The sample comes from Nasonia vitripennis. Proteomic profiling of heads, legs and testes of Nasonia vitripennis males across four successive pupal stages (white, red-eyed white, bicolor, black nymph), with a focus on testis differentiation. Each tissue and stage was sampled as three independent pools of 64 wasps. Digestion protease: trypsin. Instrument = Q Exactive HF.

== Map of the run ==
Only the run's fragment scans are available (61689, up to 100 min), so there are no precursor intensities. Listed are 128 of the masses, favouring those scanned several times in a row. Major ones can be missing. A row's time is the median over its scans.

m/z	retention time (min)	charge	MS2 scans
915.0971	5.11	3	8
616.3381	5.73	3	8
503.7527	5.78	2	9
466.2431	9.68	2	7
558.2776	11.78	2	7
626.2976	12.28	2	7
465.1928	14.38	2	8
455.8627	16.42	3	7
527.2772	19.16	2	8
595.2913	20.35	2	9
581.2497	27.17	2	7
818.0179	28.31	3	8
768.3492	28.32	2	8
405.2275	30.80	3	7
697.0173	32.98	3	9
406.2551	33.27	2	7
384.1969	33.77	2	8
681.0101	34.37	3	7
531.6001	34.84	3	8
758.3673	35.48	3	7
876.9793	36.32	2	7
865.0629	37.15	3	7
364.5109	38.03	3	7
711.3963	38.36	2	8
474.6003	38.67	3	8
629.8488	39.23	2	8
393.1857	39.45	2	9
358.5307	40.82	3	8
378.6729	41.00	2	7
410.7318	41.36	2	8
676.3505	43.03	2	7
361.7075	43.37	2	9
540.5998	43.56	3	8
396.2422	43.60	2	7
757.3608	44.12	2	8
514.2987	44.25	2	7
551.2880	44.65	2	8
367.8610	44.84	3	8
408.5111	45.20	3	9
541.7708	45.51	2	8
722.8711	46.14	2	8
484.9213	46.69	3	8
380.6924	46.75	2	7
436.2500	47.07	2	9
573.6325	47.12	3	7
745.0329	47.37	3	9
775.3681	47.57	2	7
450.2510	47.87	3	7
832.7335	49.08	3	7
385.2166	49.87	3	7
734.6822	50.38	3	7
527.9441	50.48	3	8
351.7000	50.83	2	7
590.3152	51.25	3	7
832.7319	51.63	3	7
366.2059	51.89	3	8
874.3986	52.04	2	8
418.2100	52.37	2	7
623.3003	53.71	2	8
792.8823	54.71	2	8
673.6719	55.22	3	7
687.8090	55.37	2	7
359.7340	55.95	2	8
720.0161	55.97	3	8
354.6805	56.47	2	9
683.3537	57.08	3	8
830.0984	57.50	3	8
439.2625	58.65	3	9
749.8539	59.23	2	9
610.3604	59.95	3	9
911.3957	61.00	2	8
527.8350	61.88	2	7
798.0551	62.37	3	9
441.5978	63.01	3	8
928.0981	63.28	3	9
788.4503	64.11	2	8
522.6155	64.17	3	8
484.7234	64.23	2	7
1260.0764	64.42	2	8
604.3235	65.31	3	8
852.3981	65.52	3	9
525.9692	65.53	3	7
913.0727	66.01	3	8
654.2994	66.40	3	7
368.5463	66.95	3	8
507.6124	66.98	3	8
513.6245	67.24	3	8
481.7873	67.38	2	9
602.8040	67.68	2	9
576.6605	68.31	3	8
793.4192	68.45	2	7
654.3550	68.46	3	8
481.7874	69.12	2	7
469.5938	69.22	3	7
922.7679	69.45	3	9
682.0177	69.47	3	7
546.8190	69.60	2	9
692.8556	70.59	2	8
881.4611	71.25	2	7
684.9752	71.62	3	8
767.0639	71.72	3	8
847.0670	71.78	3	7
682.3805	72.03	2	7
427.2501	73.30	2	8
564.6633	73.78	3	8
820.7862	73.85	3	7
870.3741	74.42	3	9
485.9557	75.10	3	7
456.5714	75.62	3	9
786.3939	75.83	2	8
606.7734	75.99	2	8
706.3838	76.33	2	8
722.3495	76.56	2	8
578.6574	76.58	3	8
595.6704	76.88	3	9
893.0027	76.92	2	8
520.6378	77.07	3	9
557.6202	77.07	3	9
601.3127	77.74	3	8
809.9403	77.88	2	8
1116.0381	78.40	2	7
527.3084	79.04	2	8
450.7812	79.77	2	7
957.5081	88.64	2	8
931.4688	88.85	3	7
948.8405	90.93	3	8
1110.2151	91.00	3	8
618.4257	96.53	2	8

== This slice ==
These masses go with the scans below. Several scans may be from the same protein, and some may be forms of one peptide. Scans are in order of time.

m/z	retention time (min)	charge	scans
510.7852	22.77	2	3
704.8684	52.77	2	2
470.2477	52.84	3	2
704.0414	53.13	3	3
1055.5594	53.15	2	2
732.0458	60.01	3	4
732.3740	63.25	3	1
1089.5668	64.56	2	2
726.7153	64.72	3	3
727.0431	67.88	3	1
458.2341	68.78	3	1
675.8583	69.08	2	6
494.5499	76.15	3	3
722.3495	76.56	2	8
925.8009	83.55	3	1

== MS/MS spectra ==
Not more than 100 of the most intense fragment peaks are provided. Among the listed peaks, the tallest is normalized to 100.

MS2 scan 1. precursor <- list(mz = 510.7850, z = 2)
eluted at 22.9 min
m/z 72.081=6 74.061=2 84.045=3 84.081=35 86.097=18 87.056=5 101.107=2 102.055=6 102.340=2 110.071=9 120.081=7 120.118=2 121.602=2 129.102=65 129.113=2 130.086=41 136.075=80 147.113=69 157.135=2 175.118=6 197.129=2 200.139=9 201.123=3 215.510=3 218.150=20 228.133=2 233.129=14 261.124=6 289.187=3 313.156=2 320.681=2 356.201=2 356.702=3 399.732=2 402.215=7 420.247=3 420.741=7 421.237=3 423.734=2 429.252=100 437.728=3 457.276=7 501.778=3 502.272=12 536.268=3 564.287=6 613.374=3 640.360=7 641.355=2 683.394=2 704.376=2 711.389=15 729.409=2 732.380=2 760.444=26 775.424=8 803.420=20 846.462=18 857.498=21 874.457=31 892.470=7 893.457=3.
Candidate: YPFRPAAAK
Certainty: very strong
Fragment matches: 84.081: immonium K-NH3, 101.107: immonium K, 120.081: immonium F, 129.102: y1-H2O+, 129.113: immonium R, 130.086: y1-NH3+, 136.075: immonium Y, 147.113: y1+, 200.139: y2-H2O+, 201.123: y2-NH3+, 218.150: y2+, 233.129: a2+, 261.124: b2+, 289.187: y3+, 402.215: b7++, 420.741: y8-NH3++, 429.252: y8++, 437.728: b8++, 457.276: y5+, 501.778: precursor-H2O++, 502.272: precursor-NH3++, 564.287: b4+, 613.374: y6+, 640.360: internal PFRPAA, 732.380: b6+, 760.444: y7+, 775.424: a7+, 803.420: b7+, 846.462: a8+, 857.498: y8+, 874.457: b8+

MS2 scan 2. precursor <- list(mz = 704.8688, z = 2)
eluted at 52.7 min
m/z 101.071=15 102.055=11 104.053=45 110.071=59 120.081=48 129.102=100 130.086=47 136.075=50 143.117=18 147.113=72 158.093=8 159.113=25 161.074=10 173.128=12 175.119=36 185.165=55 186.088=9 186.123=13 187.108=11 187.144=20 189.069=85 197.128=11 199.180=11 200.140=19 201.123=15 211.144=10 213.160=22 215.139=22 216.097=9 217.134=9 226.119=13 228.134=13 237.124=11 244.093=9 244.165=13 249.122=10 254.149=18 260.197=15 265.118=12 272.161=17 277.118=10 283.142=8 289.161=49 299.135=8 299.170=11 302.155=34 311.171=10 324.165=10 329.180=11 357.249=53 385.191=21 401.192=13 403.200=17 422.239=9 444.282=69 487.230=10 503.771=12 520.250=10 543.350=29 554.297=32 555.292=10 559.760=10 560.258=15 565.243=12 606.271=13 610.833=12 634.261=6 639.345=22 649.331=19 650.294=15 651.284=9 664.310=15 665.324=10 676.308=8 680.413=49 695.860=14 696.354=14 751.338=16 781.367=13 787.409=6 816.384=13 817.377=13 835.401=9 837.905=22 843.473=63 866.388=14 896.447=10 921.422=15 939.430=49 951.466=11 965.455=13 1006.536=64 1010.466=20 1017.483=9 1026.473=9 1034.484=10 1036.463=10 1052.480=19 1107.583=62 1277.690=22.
Candidate: MGLTYYHVSPLK
Certainty: very strong
Fragment matches: 104.053: immonium M, 110.071: immonium H, 129.102: y1-H2O+, 130.086: y1-NH3+, 136.075: immonium Y, 147.113: y1+, 159.113: internal VS-CO, 161.074: a2+, 187.108: internal VS, 187.144: internal LT-CO, 189.069: b2+, 197.128: internal LT-H2O, 211.144: internal PL, 215.139: internal LT, 237.124: internal TY-CO, 254.149: internal GLT-H2O, 260.197: y2+, 265.118: internal TY, 272.161: internal GLT, 302.155: b3+, 324.165: internal HVS, 357.249: y3+, 385.191: b4-H2O+, 403.200: b4+, 422.239: y7++, 444.282: y4+, 487.230: internal YHVS, 503.771: y8++, 543.350: y5+, 554.297: y9++, 565.243: internal TYYH, 610.833: y10++, 639.345: y11++, 680.413: y6+, 695.860: precursor-H2O++, 696.354: precursor-NH3++, 843.473: y7+, 866.388: b7+, 965.455: b8+, 1006.536: y8+, 1034.484: b9-H2O+, 1052.480: b9+, 1107.583: y9+, 1277.690: y11+

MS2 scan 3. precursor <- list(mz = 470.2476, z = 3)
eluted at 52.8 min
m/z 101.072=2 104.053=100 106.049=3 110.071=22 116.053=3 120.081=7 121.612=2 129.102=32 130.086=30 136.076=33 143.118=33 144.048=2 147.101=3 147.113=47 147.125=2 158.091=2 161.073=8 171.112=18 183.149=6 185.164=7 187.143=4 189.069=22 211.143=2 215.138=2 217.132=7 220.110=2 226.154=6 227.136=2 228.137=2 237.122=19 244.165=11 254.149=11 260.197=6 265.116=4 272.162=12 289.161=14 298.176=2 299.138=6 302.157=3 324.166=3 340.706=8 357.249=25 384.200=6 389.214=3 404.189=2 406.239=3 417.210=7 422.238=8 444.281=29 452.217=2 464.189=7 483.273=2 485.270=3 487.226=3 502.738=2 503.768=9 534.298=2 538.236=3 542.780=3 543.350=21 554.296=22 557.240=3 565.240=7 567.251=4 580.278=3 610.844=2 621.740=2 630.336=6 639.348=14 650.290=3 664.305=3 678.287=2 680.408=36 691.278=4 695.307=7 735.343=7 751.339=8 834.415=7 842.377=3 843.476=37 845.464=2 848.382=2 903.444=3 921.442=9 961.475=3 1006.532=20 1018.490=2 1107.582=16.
The same neutral mass as scan 2, in a different charge state and at about the same time. The peaks in common include scan 2's y6+, y7+, y7++, y8+, y8++, y9+, y9++ and y11++.
Candidate: MGLTYYHVSPLK
Certainty: very strong
Fragment matches: 104.053: immonium M, 110.071: immonium H, 129.102: y1-H2O+, 130.086: y1-NH3+, 136.076: immonium Y, 143.118: internal GL-CO, 147.113: y1+, 161.073: a2+, 171.112: internal GL, 183.149: internal PL-CO, 187.143: internal LT-CO, 189.069: b2+, 211.143: internal PL, 215.138: internal LT, 237.122: internal TY-CO, 254.149: internal GLT-H2O, 260.197: y2+, 265.116: internal TY, 272.162: internal GLT, 298.176: internal SPL, 302.157: b3+, 324.166: internal HVS, 340.706: y6++, 357.249: y3+, 422.238: y7++, 444.281: y4+, 464.189: internal YYH, 487.226: internal YHVS, 503.768: y8++, 543.350: y5+, 554.296: y9++, 565.240: internal TYYH, 630.336: y11-H2O++, 639.348: y11++, 680.408: y6+, 843.476: y7+, 848.382: b7-H2O+, 1006.532: y8+, 1107.582: y9+

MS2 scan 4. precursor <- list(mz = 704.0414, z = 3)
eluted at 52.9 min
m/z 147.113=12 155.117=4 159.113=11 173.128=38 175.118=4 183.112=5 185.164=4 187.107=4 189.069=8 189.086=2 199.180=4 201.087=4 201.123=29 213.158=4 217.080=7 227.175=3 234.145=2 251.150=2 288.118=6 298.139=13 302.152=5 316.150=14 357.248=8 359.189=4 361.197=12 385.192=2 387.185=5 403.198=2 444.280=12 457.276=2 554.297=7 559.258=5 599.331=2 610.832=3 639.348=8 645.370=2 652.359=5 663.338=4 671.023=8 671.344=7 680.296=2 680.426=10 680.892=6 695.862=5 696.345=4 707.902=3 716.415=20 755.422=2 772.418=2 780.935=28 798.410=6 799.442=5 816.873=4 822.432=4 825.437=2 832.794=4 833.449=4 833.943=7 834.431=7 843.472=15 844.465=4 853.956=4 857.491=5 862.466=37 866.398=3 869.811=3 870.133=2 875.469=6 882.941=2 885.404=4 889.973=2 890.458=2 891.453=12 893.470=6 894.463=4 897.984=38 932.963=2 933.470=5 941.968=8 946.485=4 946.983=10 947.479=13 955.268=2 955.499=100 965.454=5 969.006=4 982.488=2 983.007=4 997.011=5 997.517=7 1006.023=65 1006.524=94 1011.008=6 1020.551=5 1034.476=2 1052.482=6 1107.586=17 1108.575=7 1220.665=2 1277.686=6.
Against scan 1, this peptide measures about 1089.55 Da heavier. The peaks in common include scan 1's y1+, y5+ and y8+. Shifted by that mass, divided by the ion's charge: that scan's b7++ to 946.983 (b17++ here).
Candidate: VTDAYEAAIRYPFRPAAAK
Certainty: very strong
Fragment matches: 147.113: y1+, 173.128: a2+, 183.112: b2-H2O+, 189.086: internal TD-CO, 201.087: internal EA, 201.123: b2+, 217.080: internal TD, 288.118: internal TDA, 298.139: b3-H2O+, 316.150: b3+, 359.189: a4+, 387.185: b4+, 457.276: y5+, 645.370: y11++, 680.892: y12++, 707.902: y13-NH3++, 716.415: y13++, 772.418: y14-NH3++, 780.935: y14++, 853.956: y15-NH3++, 857.491: y8+, 862.466: y15++, 897.984: y16++, 946.485: y17-H2O++, 946.983: b17++, 947.479: b17++ isotope, 955.499: y17++, 997.011: y18-H2O++, 997.517: y18-NH3++, 1006.023: y18++, 1006.524: y18++ isotope, 1020.551: y9+
Another precursor seems to contribute: MGLTYYHVSPLK (2+), giving 189.069: b2+, 302.152: b3+, 357.248: y3+, 403.198: b4+, 444.280: y4+, 843.472: y7+, 965.454: b8+, 1052.482: b9+, 1107.586: y9+, 1220.665: y10+, 1277.686: y11+

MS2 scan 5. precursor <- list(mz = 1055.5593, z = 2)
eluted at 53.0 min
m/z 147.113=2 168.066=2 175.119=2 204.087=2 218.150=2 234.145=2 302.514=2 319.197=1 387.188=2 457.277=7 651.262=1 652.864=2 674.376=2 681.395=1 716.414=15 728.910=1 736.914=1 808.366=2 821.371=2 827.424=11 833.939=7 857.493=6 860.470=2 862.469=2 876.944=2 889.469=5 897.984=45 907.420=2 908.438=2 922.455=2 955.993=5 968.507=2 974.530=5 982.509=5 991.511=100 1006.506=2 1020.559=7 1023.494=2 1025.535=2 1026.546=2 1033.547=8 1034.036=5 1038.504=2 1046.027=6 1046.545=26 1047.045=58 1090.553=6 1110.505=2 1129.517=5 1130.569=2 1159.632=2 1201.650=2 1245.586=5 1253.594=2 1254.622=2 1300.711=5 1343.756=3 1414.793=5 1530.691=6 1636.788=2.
The same neutral mass as scan 4, in a different charge state and at about the same time. The peaks in common include scan 4's b4+, y1+, y5+, y8+, y9+, y13++, y15++ and y16++.
Candidate: VTDAYEAAIRYPFRPAAAK
Certainty: very strong
Fragment matches: 147.113: y1+, 218.150: y2+, 387.188: b4+, 457.277: y5+, 716.414: y13++, 821.371: b8+, 827.424: b14++, 857.493: y8+, 862.469: y15++, 889.469: y16-NH3++, 897.984: y16++, 982.509: b18++, 1020.559: y9+, 1046.545: precursor-H2O++, 1047.045: precursor-NH3++, 1090.553: b10+, 1159.632: y10-NH3+, 1343.756: y12-NH3+, 1414.793: y13-NH3+

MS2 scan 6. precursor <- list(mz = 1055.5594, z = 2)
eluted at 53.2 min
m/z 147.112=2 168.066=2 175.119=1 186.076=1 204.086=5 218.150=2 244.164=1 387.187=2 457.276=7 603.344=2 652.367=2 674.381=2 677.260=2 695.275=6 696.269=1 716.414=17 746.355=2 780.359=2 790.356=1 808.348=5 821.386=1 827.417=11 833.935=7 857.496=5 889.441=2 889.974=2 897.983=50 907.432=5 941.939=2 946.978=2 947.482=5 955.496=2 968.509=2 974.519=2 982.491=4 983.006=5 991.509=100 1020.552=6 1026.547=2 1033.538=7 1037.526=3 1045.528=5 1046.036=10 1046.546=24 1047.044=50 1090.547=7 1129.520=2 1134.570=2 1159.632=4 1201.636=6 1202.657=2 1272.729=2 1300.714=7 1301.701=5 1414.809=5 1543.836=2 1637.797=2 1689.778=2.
Same precursor as scan 5 and at about the same time. Shared peaks include that scan's b18++, y1+, y2+, y5+, y8+, y9+, y13++ and y16++.
Candidate: VTDAYEAAIRYPFRPAAAK
Certainty: very strong
Fragment matches: 147.112: y1+, 218.150: y2+, 387.187: b4+, 457.276: y5+, 716.414: y13++, 827.417: b14++, 857.496: y8+, 897.983: y16++, 946.978: b17++, 947.482: b17++ isotope, 955.496: y17++, 982.491: b18++, 1020.552: y9+, 1046.546: precursor-H2O++, 1047.044: precursor-NH3++, 1090.547: b10+, 1159.632: y10-NH3+, 1272.729: y11-NH3+, 1414.809: y13-NH3+, 1543.836: y14-NH3+

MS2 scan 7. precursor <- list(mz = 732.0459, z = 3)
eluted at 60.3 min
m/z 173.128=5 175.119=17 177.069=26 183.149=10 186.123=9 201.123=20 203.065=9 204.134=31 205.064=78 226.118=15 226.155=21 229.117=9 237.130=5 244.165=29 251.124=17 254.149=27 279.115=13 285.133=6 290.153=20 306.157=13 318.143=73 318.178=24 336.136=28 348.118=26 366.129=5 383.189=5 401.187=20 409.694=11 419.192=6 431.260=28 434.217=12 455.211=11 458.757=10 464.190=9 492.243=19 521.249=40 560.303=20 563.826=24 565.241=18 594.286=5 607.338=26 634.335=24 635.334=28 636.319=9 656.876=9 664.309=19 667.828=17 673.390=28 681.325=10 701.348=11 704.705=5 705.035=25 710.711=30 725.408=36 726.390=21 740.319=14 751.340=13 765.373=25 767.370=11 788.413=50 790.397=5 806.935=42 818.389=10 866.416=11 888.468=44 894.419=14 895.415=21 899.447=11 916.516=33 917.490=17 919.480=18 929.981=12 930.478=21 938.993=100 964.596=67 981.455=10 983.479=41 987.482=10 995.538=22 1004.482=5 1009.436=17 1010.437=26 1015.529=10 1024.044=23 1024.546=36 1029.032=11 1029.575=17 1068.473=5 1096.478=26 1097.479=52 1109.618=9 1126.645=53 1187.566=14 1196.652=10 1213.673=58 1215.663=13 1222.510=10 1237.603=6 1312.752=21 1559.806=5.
Candidate: M[+15.9949]GLTYYHVSPLKDLEINGK
Certainty: very strong
Fragment matches: 177.069: a2+, 186.123: y2-H2O+, 201.123: internal DL-CO, 204.134: y2+, 205.064: b2+, 229.117: internal DL, 254.149: b3-CH4SO+, 290.153: a3+, 318.143: b3+, 318.178: y3+, 401.187: b4-H2O+, 419.192: b4+, 431.260: y4+, 458.757: y8++, 464.190: internal YYH, 560.303: y5+, 563.826: y10++, 565.241: internal TYYH, 607.338: y11++, 656.876: y12++, 673.390: y6+, 681.325: b6-CH4SO+, 710.711: precursor-CH4SO+++, 725.408: y13++, 788.413: y7+, 806.935: y14++, 888.468: y15++, 916.516: y8+, 929.981: b16-H2O++, 930.478: b16-NH3++, 938.993: b16++, 981.455: b8+, 987.482: b17-NH3++, 995.538: y17++, 1004.482: b9-CH4SO+, 1015.529: y18-NH3++, 1024.044: y18++, 1024.546: y18++ isotope, 1029.575: y9+, 1068.473: b9+, 1109.618: y10-NH3+, 1126.645: y10+, 1196.652: y11-NH3+, 1213.673: y11+, 1312.752: y12+

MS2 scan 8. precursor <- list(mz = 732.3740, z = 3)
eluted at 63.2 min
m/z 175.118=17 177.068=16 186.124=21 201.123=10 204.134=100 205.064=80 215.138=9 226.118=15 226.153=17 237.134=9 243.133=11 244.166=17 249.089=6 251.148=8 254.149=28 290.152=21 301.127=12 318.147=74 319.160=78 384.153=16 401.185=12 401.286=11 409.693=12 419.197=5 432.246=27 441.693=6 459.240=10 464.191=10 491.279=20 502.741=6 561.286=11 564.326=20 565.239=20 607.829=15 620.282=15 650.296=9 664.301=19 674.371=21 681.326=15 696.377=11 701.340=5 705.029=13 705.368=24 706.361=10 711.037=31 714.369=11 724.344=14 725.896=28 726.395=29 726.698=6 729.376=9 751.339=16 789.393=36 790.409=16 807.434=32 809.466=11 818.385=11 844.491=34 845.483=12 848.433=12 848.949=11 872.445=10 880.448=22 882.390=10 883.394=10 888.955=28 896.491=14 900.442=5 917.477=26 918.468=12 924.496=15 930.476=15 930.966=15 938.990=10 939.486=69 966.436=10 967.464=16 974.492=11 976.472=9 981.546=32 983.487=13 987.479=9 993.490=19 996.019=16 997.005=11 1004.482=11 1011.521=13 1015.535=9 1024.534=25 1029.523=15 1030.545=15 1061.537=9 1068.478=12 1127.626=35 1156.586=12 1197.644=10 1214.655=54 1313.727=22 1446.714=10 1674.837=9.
Relative to scan 7, the neutral mass is about 0.98 Da heavier. The peaks in common include that scan's b2+, b3+, b4+, b9+, b16++ and y2+. Moved by the same mass: scan 7's y3+ to 319.160, y4+ to 432.246, y5+ to 561.286, y6+ to 674.371, y7+ to 789.393.
Candidate: M[+15.9949]GLTYYHVSPLKDLEIN[+0.9840]GK
Certainty: very strong
Fragment matches: 177.068: a2+, 186.124: y2-H2O+, 204.134: y2+, 205.064: b2+, 215.138: internal LT, 237.134: internal HV, 243.133: internal LE, 254.149: b3-CH4SO+, 290.152: a3+, 301.127: internal YH, 318.147: b3+, 319.160: y3+, 401.185: b4-H2O+, 419.197: b4+, 432.246: y4+, 441.693: b7++, 464.191: internal YYH, 561.286: y5+, 564.326: y10++, 565.239: internal TYYH, 607.829: y11++, 674.371: y6+, 681.326: b6-CH4SO+, 711.037: precursor-CH4SO+++, 725.896: y13++, 726.395: y13++ isotope, 726.698: precursor-NH3+++, 789.393: y7+, 807.434: y14++, 818.385: b7-CH4SO+, 880.448: y15-NH3++, 882.390: b7+, 883.394: b7+ isotope, 888.955: y15++, 917.477: y8+, 930.476: b16-NH3++, 930.966: y16-NH3++, 938.990: b16++, 939.486: y16++, 987.479: b17-H2O++, 996.019: y17++, 1004.482: b9-CH4SO+, 1015.535: y18-H2O++, 1024.534: y18++, 1068.478: b9+, 1127.626: y10+, 1197.644: y11-NH3+, 1214.655: y11+, 1313.727: y12+

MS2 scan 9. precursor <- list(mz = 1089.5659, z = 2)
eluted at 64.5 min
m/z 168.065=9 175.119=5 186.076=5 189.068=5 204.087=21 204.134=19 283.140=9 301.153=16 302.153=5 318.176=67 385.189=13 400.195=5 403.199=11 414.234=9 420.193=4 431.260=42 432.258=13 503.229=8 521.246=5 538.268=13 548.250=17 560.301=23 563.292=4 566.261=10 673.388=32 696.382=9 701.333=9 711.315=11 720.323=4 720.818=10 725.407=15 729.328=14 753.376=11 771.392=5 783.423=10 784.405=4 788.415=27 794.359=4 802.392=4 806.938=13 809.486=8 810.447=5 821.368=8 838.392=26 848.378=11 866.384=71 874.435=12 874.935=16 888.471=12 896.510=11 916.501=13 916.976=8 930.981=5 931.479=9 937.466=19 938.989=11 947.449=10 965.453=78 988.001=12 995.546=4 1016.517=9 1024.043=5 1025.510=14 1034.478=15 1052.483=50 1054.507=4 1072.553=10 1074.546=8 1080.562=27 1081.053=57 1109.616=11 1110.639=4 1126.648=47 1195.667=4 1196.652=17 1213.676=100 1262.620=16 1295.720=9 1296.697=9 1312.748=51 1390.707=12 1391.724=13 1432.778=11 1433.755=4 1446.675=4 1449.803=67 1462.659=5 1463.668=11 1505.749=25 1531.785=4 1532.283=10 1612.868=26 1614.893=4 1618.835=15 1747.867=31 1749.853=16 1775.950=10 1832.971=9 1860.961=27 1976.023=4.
Relative to scan 7, this peptide measures about 16.00 Da lighter. Recurring here: that scan's y10+, y11+, y12+, y13++, y14++, y15++, y17++ and y18++. Shifted by that mass: that scan's b2+ to 189.068, b3+ to 302.153, b4+ to 403.199, b8+ to 965.453, b9+ to 1052.483.
Candidate: MGLTYYHVSPLKDLEINGK
Certainty: very strong
Fragment matches: 189.068: b2+, 204.134: y2+, 301.153: y3-NH3+, 302.153: b3+, 318.176: y3+, 385.189: b4-H2O+, 400.195: internal YHV, 403.199: b4+, 414.234: y4-NH3+, 431.260: y4+, 538.268: a5+, 548.250: b5-H2O+, 560.301: y5+, 566.261: b5+, 673.388: y6+, 701.333: a6+, 711.315: b6-H2O+, 725.407: y13++, 729.328: b6+, 753.376: b13++, 771.392: y7-NH3+, 788.415: y7+, 806.938: y14++, 838.392: a7+, 848.378: b7-H2O+, 866.384: b7+, 874.435: b15++, 874.935: b15++ isotope, 888.471: y15++, 916.501: y8+, 930.981: b16++, 931.479: b16++ isotope, 938.989: y16++, 947.449: b8-H2O+, 965.453: b8+, 988.001: b17++, 995.546: y17++, 1016.517: b18++, 1024.043: y18++, 1034.478: b9-H2O+, 1052.483: b9+, 1080.562: precursor-H2O++, 1081.053: precursor-NH3++, 1109.616: y10-NH3+, 1126.648: y10+, 1195.667: y11-H2O+, 1196.652: y11-NH3+, 1213.676: y11+, 1262.620: b11+, 1295.720: y12-NH3+, 1312.748: y12+, 1390.707: b12+, 1432.778: y13-NH3+, 1449.803: y13+, 1505.749: b13+, 1612.868: y14+, 1618.835: b14+, 1747.867: b15+, 1775.950: y15+, 1860.961: b16+

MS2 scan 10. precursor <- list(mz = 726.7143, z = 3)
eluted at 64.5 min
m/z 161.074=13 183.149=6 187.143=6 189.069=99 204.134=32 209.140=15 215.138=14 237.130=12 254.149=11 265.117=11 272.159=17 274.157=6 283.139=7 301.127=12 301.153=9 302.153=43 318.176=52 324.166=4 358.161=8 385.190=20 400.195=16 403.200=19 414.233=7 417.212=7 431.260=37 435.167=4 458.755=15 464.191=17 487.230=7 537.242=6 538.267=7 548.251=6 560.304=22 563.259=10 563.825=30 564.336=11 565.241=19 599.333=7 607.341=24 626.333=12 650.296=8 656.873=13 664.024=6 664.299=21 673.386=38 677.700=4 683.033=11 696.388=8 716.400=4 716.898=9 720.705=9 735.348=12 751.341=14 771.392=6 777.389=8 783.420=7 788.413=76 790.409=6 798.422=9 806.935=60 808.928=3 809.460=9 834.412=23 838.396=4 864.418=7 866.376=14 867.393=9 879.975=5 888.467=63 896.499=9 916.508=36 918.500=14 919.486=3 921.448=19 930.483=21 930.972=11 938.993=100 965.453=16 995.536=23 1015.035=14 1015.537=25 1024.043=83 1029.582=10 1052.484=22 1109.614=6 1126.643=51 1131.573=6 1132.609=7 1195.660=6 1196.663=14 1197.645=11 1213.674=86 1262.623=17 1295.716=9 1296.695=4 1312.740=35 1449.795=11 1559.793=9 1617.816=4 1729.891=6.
Same neutral mass as scan 9, in a different charge state and at about the same time. Shared peaks include that scan's y11+, y12+, y13+, y14++, y15++, y16++, y17++ and y18++.
Candidate: MGLTYYHVSPLKDLEINGK
Certainty: very strong
Fragment matches: 161.074: a2+, 187.143: internal LT-CO, 189.069: b2+, 204.134: y2+, 215.138: internal LT, 254.149: internal GLT-H2O, 265.117: internal TY, 272.159: internal GLT, 274.157: a3+, 301.127: internal YH, 301.153: y3-NH3+, 302.153: b3+, 318.176: y3+, 324.166: internal HVS, 358.161: internal DLE, 385.190: b4-H2O+, 400.195: internal YHV, 403.200: b4+, 414.233: y4-NH3+, 431.260: y4+, 458.755: y8++, 464.191: internal YYH, 487.230: internal YHVS, 548.251: b5-H2O+, 560.304: y5+, 563.259: internal YYHV, 563.825: y10++, 565.241: internal TYYH, 607.341: y11++, 626.333: y16+++, 656.873: y12++, 664.024: y17+++, 673.386: y6+, 683.033: y18+++, 696.388: internal PLKDLE, 716.400: y13-H2O++, 716.898: y13-NH3++, 720.705: precursor-H2O+++, 771.392: y7-NH3+, 788.413: y7+, 798.422: y14-NH3++, 806.935: y14++, 866.376: b7+, 888.467: y15++, 916.508: y8+, 930.483: y16-NH3++, 930.972: b16++, 938.993: y16++, 965.453: b8+, 995.536: y17++, 1015.035: y18-H2O++, 1015.537: y18-NH3++, 1024.043: y18++, 1029.582: y9+, 1052.484: b9+, 1109.614: y10-NH3+, 1126.643: y10+, 1195.660: y11-H2O+, 1213.674: y11+, 1262.623: b11+, 1295.716: y12-NH3+, 1312.740: y12+, 1449.795: y13+

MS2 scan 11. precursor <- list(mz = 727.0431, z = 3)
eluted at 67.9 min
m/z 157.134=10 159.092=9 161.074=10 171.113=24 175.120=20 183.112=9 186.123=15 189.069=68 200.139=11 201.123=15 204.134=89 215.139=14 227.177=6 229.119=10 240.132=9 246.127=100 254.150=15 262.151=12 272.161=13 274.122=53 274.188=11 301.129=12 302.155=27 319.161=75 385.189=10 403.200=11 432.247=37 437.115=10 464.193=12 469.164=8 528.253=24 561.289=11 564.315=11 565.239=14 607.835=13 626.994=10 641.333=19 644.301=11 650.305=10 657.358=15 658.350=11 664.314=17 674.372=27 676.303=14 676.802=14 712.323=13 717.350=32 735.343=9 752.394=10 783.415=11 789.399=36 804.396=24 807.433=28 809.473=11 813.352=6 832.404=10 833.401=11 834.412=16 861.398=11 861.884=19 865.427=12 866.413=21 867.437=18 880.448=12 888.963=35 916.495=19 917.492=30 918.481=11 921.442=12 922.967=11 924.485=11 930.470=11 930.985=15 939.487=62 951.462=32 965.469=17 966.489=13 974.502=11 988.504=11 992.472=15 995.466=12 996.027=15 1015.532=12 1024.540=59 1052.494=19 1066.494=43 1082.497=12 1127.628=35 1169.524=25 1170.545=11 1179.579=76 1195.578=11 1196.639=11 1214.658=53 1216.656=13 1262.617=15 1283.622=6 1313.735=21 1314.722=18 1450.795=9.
Compared with scan 10, this peptide measures about 0.99 Da heavier. The peaks in common include scan 10's b2+, b3+, b4+, b8+, b9+, b11+, b16++ and y2+. Moved by the same mass: scan 10's y3+ to 319.161, y4+ to 432.247, y5+ to 561.289, y6+ to 674.372, y7+ to 789.399.
Candidate: MGLTYYHVSPLKDLEIN[+0.9840]GK
Certainty: very strong
Fragment matches: 161.074: a2+, 171.113: internal GL, 186.123: y2-H2O+, 189.069: b2+, 201.123: internal DL-CO, 204.134: y2+, 215.139: internal LT, 229.119: internal DL, 254.150: internal GLT-H2O, 272.161: internal GLT, 301.129: internal YH, 302.155: b3+, 319.161: y3+, 385.189: b4-H2O+, 403.200: b4+, 432.247: y4+, 464.193: internal YYH, 561.289: y5+, 564.315: y10++, 565.239: internal TYYH, 607.835: y11++, 674.372: y6+, 789.399: y7+, 807.433: y14++, 865.427: b15-H2O++, 880.448: y15-NH3++, 888.963: y15++, 917.492: y8+, 930.470: y16-H2O++, 930.985: b16++, 939.487: y16++, 965.469: b8+, 988.504: b17++, 996.027: y17++, 1015.532: y18-H2O++, 1024.540: y18++, 1052.494: b9+, 1127.628: y10+, 1196.639: y11-H2O+, 1214.658: y11+, 1262.617: b11+, 1313.735: y12+, 1450.795: y13+

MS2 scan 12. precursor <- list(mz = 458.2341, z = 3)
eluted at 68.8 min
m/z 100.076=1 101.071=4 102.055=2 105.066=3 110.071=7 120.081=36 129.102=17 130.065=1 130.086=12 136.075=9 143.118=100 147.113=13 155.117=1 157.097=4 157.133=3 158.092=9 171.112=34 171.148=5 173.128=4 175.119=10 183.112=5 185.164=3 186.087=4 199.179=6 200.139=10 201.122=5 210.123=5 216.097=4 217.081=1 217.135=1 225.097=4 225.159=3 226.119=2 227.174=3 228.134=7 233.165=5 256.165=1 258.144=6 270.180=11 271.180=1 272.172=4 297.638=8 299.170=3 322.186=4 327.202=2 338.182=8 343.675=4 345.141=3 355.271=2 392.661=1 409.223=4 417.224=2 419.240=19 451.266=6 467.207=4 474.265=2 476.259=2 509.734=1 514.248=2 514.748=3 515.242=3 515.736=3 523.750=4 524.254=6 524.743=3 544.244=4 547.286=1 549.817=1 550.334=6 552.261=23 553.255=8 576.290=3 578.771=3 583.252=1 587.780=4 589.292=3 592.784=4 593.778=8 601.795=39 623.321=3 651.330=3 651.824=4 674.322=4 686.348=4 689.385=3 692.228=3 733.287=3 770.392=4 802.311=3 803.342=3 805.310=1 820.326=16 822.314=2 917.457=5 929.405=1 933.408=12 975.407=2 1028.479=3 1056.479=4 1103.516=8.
Candidate: AVVGLISQFC[+57.0215]EK and a sodium ion in place of a proton (+21.982 Da), position not fixed by the fragments
Certainty: strong
Fragment matches: 101.071: immonium Q, 120.081: immonium F, 129.102: y1-H2O+, 130.086: y1-NH3+, 143.118: a2+, 147.113: y1+, 157.097: internal VG, 171.112: b2+, 173.128: internal IS-CO, 183.112: internal IS-H2O, 199.179: internal LI-CO, 201.122: internal IS, 216.097: internal SQ, 227.174: internal LI, 256.165: internal VVG, 270.180: b3+, 327.202: b4+, 467.207: y7++, 514.748: y8-H2O++, 515.242: y8-NH3++, 523.750: y8++, 552.261: y9++, 592.784: y10-H2O++, 601.795: y10++, 651.330: y11++, 733.287: y5+, 802.311: y6-H2O+, 820.326: y6+, 933.408: y7+, 1028.479: y8-H2O+, 1103.516: y9+

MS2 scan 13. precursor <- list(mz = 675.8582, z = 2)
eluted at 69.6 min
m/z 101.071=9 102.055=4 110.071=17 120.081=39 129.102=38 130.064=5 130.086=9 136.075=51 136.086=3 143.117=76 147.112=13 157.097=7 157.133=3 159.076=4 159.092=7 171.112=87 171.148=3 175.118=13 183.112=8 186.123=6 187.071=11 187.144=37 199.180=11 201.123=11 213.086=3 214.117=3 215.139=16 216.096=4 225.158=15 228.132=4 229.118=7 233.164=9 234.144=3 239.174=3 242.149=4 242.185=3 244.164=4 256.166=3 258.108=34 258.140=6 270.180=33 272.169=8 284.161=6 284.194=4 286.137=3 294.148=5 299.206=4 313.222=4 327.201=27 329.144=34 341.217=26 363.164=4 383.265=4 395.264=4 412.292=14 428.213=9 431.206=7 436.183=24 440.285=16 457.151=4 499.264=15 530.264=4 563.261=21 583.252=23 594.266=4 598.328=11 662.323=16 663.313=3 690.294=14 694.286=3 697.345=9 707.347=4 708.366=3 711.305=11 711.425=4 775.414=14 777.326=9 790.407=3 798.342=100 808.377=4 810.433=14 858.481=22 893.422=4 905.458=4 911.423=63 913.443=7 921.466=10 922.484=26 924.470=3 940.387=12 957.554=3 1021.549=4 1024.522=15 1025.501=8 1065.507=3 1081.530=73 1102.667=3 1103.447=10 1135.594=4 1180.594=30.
Against scan 12, this peptide measures about 21.98 Da lighter. Shared peaks include scan 12's b2+, b3+, b4+ and y1+. Shifted by that mass: scan 12's y5+ to 711.305, y6+ to 798.342, y7+ to 911.423, y9+ to 1081.530.
Candidate: AVVGLISQFC[+57.0215]EK
Certainty: very strong
Fragment matches: 101.071: immonium Q, 102.055: immonium E, 120.081: immonium F, 129.102: y1-H2O+, 130.086: y1-NH3+, 143.117: a2+, 147.112: y1+, 157.097: internal VG, 171.112: b2+, 183.112: internal IS-H2O, 201.123: internal IS, 216.096: internal SQ, 242.185: a3+, 256.166: internal VVG, 270.180: b3+, 284.194: internal GLI, 299.206: a4+, 327.201: b4+, 363.164: internal SQF, 383.265: internal VGLI, 412.292: a5+, 436.183: y3+, 440.285: b5+, 583.252: y4+, 694.286: y5-NH3+, 711.305: y5+, 798.342: y6+, 893.422: y7-H2O+, 911.423: y7+, 1081.530: y9+, 1180.594: y10+

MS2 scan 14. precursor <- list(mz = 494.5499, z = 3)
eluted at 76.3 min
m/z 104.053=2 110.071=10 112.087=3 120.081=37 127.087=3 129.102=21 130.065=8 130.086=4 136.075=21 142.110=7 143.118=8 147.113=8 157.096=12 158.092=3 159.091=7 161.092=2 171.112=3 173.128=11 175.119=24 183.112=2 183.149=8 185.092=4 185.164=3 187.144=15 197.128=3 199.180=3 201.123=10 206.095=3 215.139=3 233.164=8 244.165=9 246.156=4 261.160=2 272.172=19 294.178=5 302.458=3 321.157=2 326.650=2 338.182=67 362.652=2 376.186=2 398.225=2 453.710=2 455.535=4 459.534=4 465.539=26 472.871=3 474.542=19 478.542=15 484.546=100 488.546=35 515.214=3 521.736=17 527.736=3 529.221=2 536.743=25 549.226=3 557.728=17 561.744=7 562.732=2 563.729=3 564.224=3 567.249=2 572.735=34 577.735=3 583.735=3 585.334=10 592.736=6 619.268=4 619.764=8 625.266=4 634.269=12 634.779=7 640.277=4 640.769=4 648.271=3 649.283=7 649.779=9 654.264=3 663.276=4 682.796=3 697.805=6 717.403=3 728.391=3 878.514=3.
Candidate: SPLSPFSFQDYR plus a calcium ion in place of two protons (+37.947 Da), site not determined
Certainty: strong
Fragment matches: 112.087: immonium R-NH3, 120.081: immonium F, 136.075: immonium Y, 157.096: a2+, 158.092: y1-NH3+, 175.119: y1+, 185.092: b2+, 321.157: y2-NH3+, 338.182: y2+, 465.539: y11+++, 488.546: precursor-H2O+++, 549.226: y8++, 583.735: y9-H2O++, 592.736: y9++, 640.277: y10-H2O++, 640.769: y10-NH3++, 649.283: y10++, 649.779: y10++ isotope, 697.805: y11++

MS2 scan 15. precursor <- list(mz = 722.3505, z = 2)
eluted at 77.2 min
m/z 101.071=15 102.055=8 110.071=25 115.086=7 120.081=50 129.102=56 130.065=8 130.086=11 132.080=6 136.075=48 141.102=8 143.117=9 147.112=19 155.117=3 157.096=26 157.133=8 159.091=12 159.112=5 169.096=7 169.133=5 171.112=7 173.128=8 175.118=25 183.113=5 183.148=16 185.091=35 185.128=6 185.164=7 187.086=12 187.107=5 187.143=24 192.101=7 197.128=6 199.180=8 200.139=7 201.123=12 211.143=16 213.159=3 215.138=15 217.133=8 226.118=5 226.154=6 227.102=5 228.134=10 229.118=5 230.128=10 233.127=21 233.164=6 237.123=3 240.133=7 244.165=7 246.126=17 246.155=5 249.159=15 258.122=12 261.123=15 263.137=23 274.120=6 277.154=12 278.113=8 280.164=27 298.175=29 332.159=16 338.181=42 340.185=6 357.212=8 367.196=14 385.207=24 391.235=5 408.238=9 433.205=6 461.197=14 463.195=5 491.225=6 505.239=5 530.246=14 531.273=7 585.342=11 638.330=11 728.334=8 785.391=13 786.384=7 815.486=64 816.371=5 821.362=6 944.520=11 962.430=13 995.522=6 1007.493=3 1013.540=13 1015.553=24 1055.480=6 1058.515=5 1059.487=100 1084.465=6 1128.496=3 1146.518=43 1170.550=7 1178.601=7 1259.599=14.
Compared with scan 14, the neutral mass is about 37.94 Da lighter. Recurring here: scan 14's b2+, y1+ and y2+. Shifted by that mass, divided by the ion's charge: that scan's y8++ to 530.246.
Candidate: SPLSPFSFQDYR
Certainty: very strong
Fragment matches: 101.071: immonium Q, 120.081: immonium F, 136.075: immonium Y, 157.096: a2+, 175.118: y1+, 185.091: b2+, 280.164: b3-H2O+, 298.175: b3+, 332.159: internal SPF, 338.181: y2+, 357.212: a4+, 367.196: b4-H2O+, 385.207: b4+, 530.246: y8++, 728.334: y5+, 962.430: y7+, 1059.487: y8+, 1146.518: y9+, 1259.599: y10+

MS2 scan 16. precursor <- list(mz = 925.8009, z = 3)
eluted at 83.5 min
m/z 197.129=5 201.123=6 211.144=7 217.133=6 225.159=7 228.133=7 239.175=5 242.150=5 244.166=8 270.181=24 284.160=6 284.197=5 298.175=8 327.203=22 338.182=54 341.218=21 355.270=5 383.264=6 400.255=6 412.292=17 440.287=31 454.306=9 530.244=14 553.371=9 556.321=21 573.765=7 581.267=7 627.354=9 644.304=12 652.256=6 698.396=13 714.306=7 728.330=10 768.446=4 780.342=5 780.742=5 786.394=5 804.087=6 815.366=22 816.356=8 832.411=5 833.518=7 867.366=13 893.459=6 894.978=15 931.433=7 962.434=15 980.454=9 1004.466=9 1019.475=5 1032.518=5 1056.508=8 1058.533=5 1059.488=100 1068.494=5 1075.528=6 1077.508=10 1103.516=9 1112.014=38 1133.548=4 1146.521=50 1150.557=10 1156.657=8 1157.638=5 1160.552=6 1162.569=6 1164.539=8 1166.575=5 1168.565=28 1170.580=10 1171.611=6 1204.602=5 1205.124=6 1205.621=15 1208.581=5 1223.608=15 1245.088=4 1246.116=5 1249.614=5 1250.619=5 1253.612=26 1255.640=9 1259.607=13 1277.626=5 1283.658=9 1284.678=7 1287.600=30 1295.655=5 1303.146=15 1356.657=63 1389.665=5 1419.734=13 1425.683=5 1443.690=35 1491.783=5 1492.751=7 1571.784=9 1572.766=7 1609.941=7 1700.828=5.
Against scan 15, this peptide measures about 1331.69 Da heavier. The peaks in common include scan 15's y2+, y5+, y7+, y8+, y8++, y9+ and y10+.
Candidate: AVVGLISQFC[+57.0215]EKSPLSPFSFQDYR
Certainty: very strong
Fragment matches: 201.123: internal IS, 211.144: internal PL, 270.181: b3+, 284.197: internal GLI, 298.175: internal SPL, 327.203: b4+, 338.182: y2+, 383.264: internal VGLI, 412.292: a5+, 440.287: b5+, 530.244: y8++, 553.371: b6+, 573.765: y9++, 581.267: y4+, 728.330: y5+, 786.394: y13++, 815.366: y6+, 962.434: y7+, 1004.466: y16++, 1058.533: b10-NH3+, 1059.488: y8+, 1068.494: y17++, 1112.014: y18++, 1146.521: y9+, 1168.565: y19++, 1204.602: b11+, 1245.088: y21-NH3++, 1253.612: y21++, 1259.607: y10+, 1303.146: y22++, 1356.657: y11+, 1419.734: b13+, 1425.683: y12-H2O+, 1443.690: y12+, 1571.784: y13+, 1700.828: y14+

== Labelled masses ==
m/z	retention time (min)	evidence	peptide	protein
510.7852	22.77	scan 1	YPFRPAAAK	Apolipophorins (A0A7M7G5E8)
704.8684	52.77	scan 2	MGLTYYHVSPLK	Apolipophorins (A0A7M7G5E8)
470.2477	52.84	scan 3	MGLTYYHVSPLK	Apolipophorins (A0A7M7G5E8)
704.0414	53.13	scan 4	VTDAYEAAIRYPFRPAAAK	Apolipophorins (A0A7M7G5E8)
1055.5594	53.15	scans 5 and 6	VTDAYEAAIRYPFRPAAAK	Apolipophorins (A0A7M7G5E8)
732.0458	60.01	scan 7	M[+15.9949]GLTYYHVSPLKDLEINGK	Apolipophorins (A0A7M7G5E8)
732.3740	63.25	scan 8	M[+15.9949]GLTYYHVSPLKDLEIN[+0.9840]GK	Apolipophorins (A0A7M7G5E8)
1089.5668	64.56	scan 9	MGLTYYHVSPLKDLEINGK	Apolipophorins (A0A7M7G5E8)
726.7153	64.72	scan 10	MGLTYYHVSPLKDLEINGK	Apolipophorins (A0A7M7G5E8)
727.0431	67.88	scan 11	MGLTYYHVSPLKDLEIN[+0.9840]GK	Apolipophorins (A0A7M7G5E8)
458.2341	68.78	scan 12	AVVGLISQFC[+57.0215]EK plus a sodium ion in place of a proton (+21.982 Da), site not determined	Apolipophorins (A0A7M7G5E8)
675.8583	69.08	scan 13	AVVGLISQFC[+57.0215]EK	Apolipophorins (A0A7M7G5E8)
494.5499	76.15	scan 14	SPLSPFSFQDYR with a calcium ion in place of two protons (+37.947 Da); the site is not settled	Apolipophorins (A0A7M7G5E8)
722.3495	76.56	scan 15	SPLSPFSFQDYR	Apolipophorins (A0A7M7G5E8)
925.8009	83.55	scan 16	AVVGLISQFC[+57.0215]EKSPLSPFSFQDYR	Apolipophorins (A0A7M7G5E8)

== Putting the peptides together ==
- Scans 1, 2, 3, 4, 5, 6, 7, 8, 9, 10, 11, 12, 13, 14, 15 and 16: 7 peptides of Apolipophorins (100120378, A0A7M7G5E8). These scans cover residues 3191-3233 and 3244-3262 of its 3385 residues.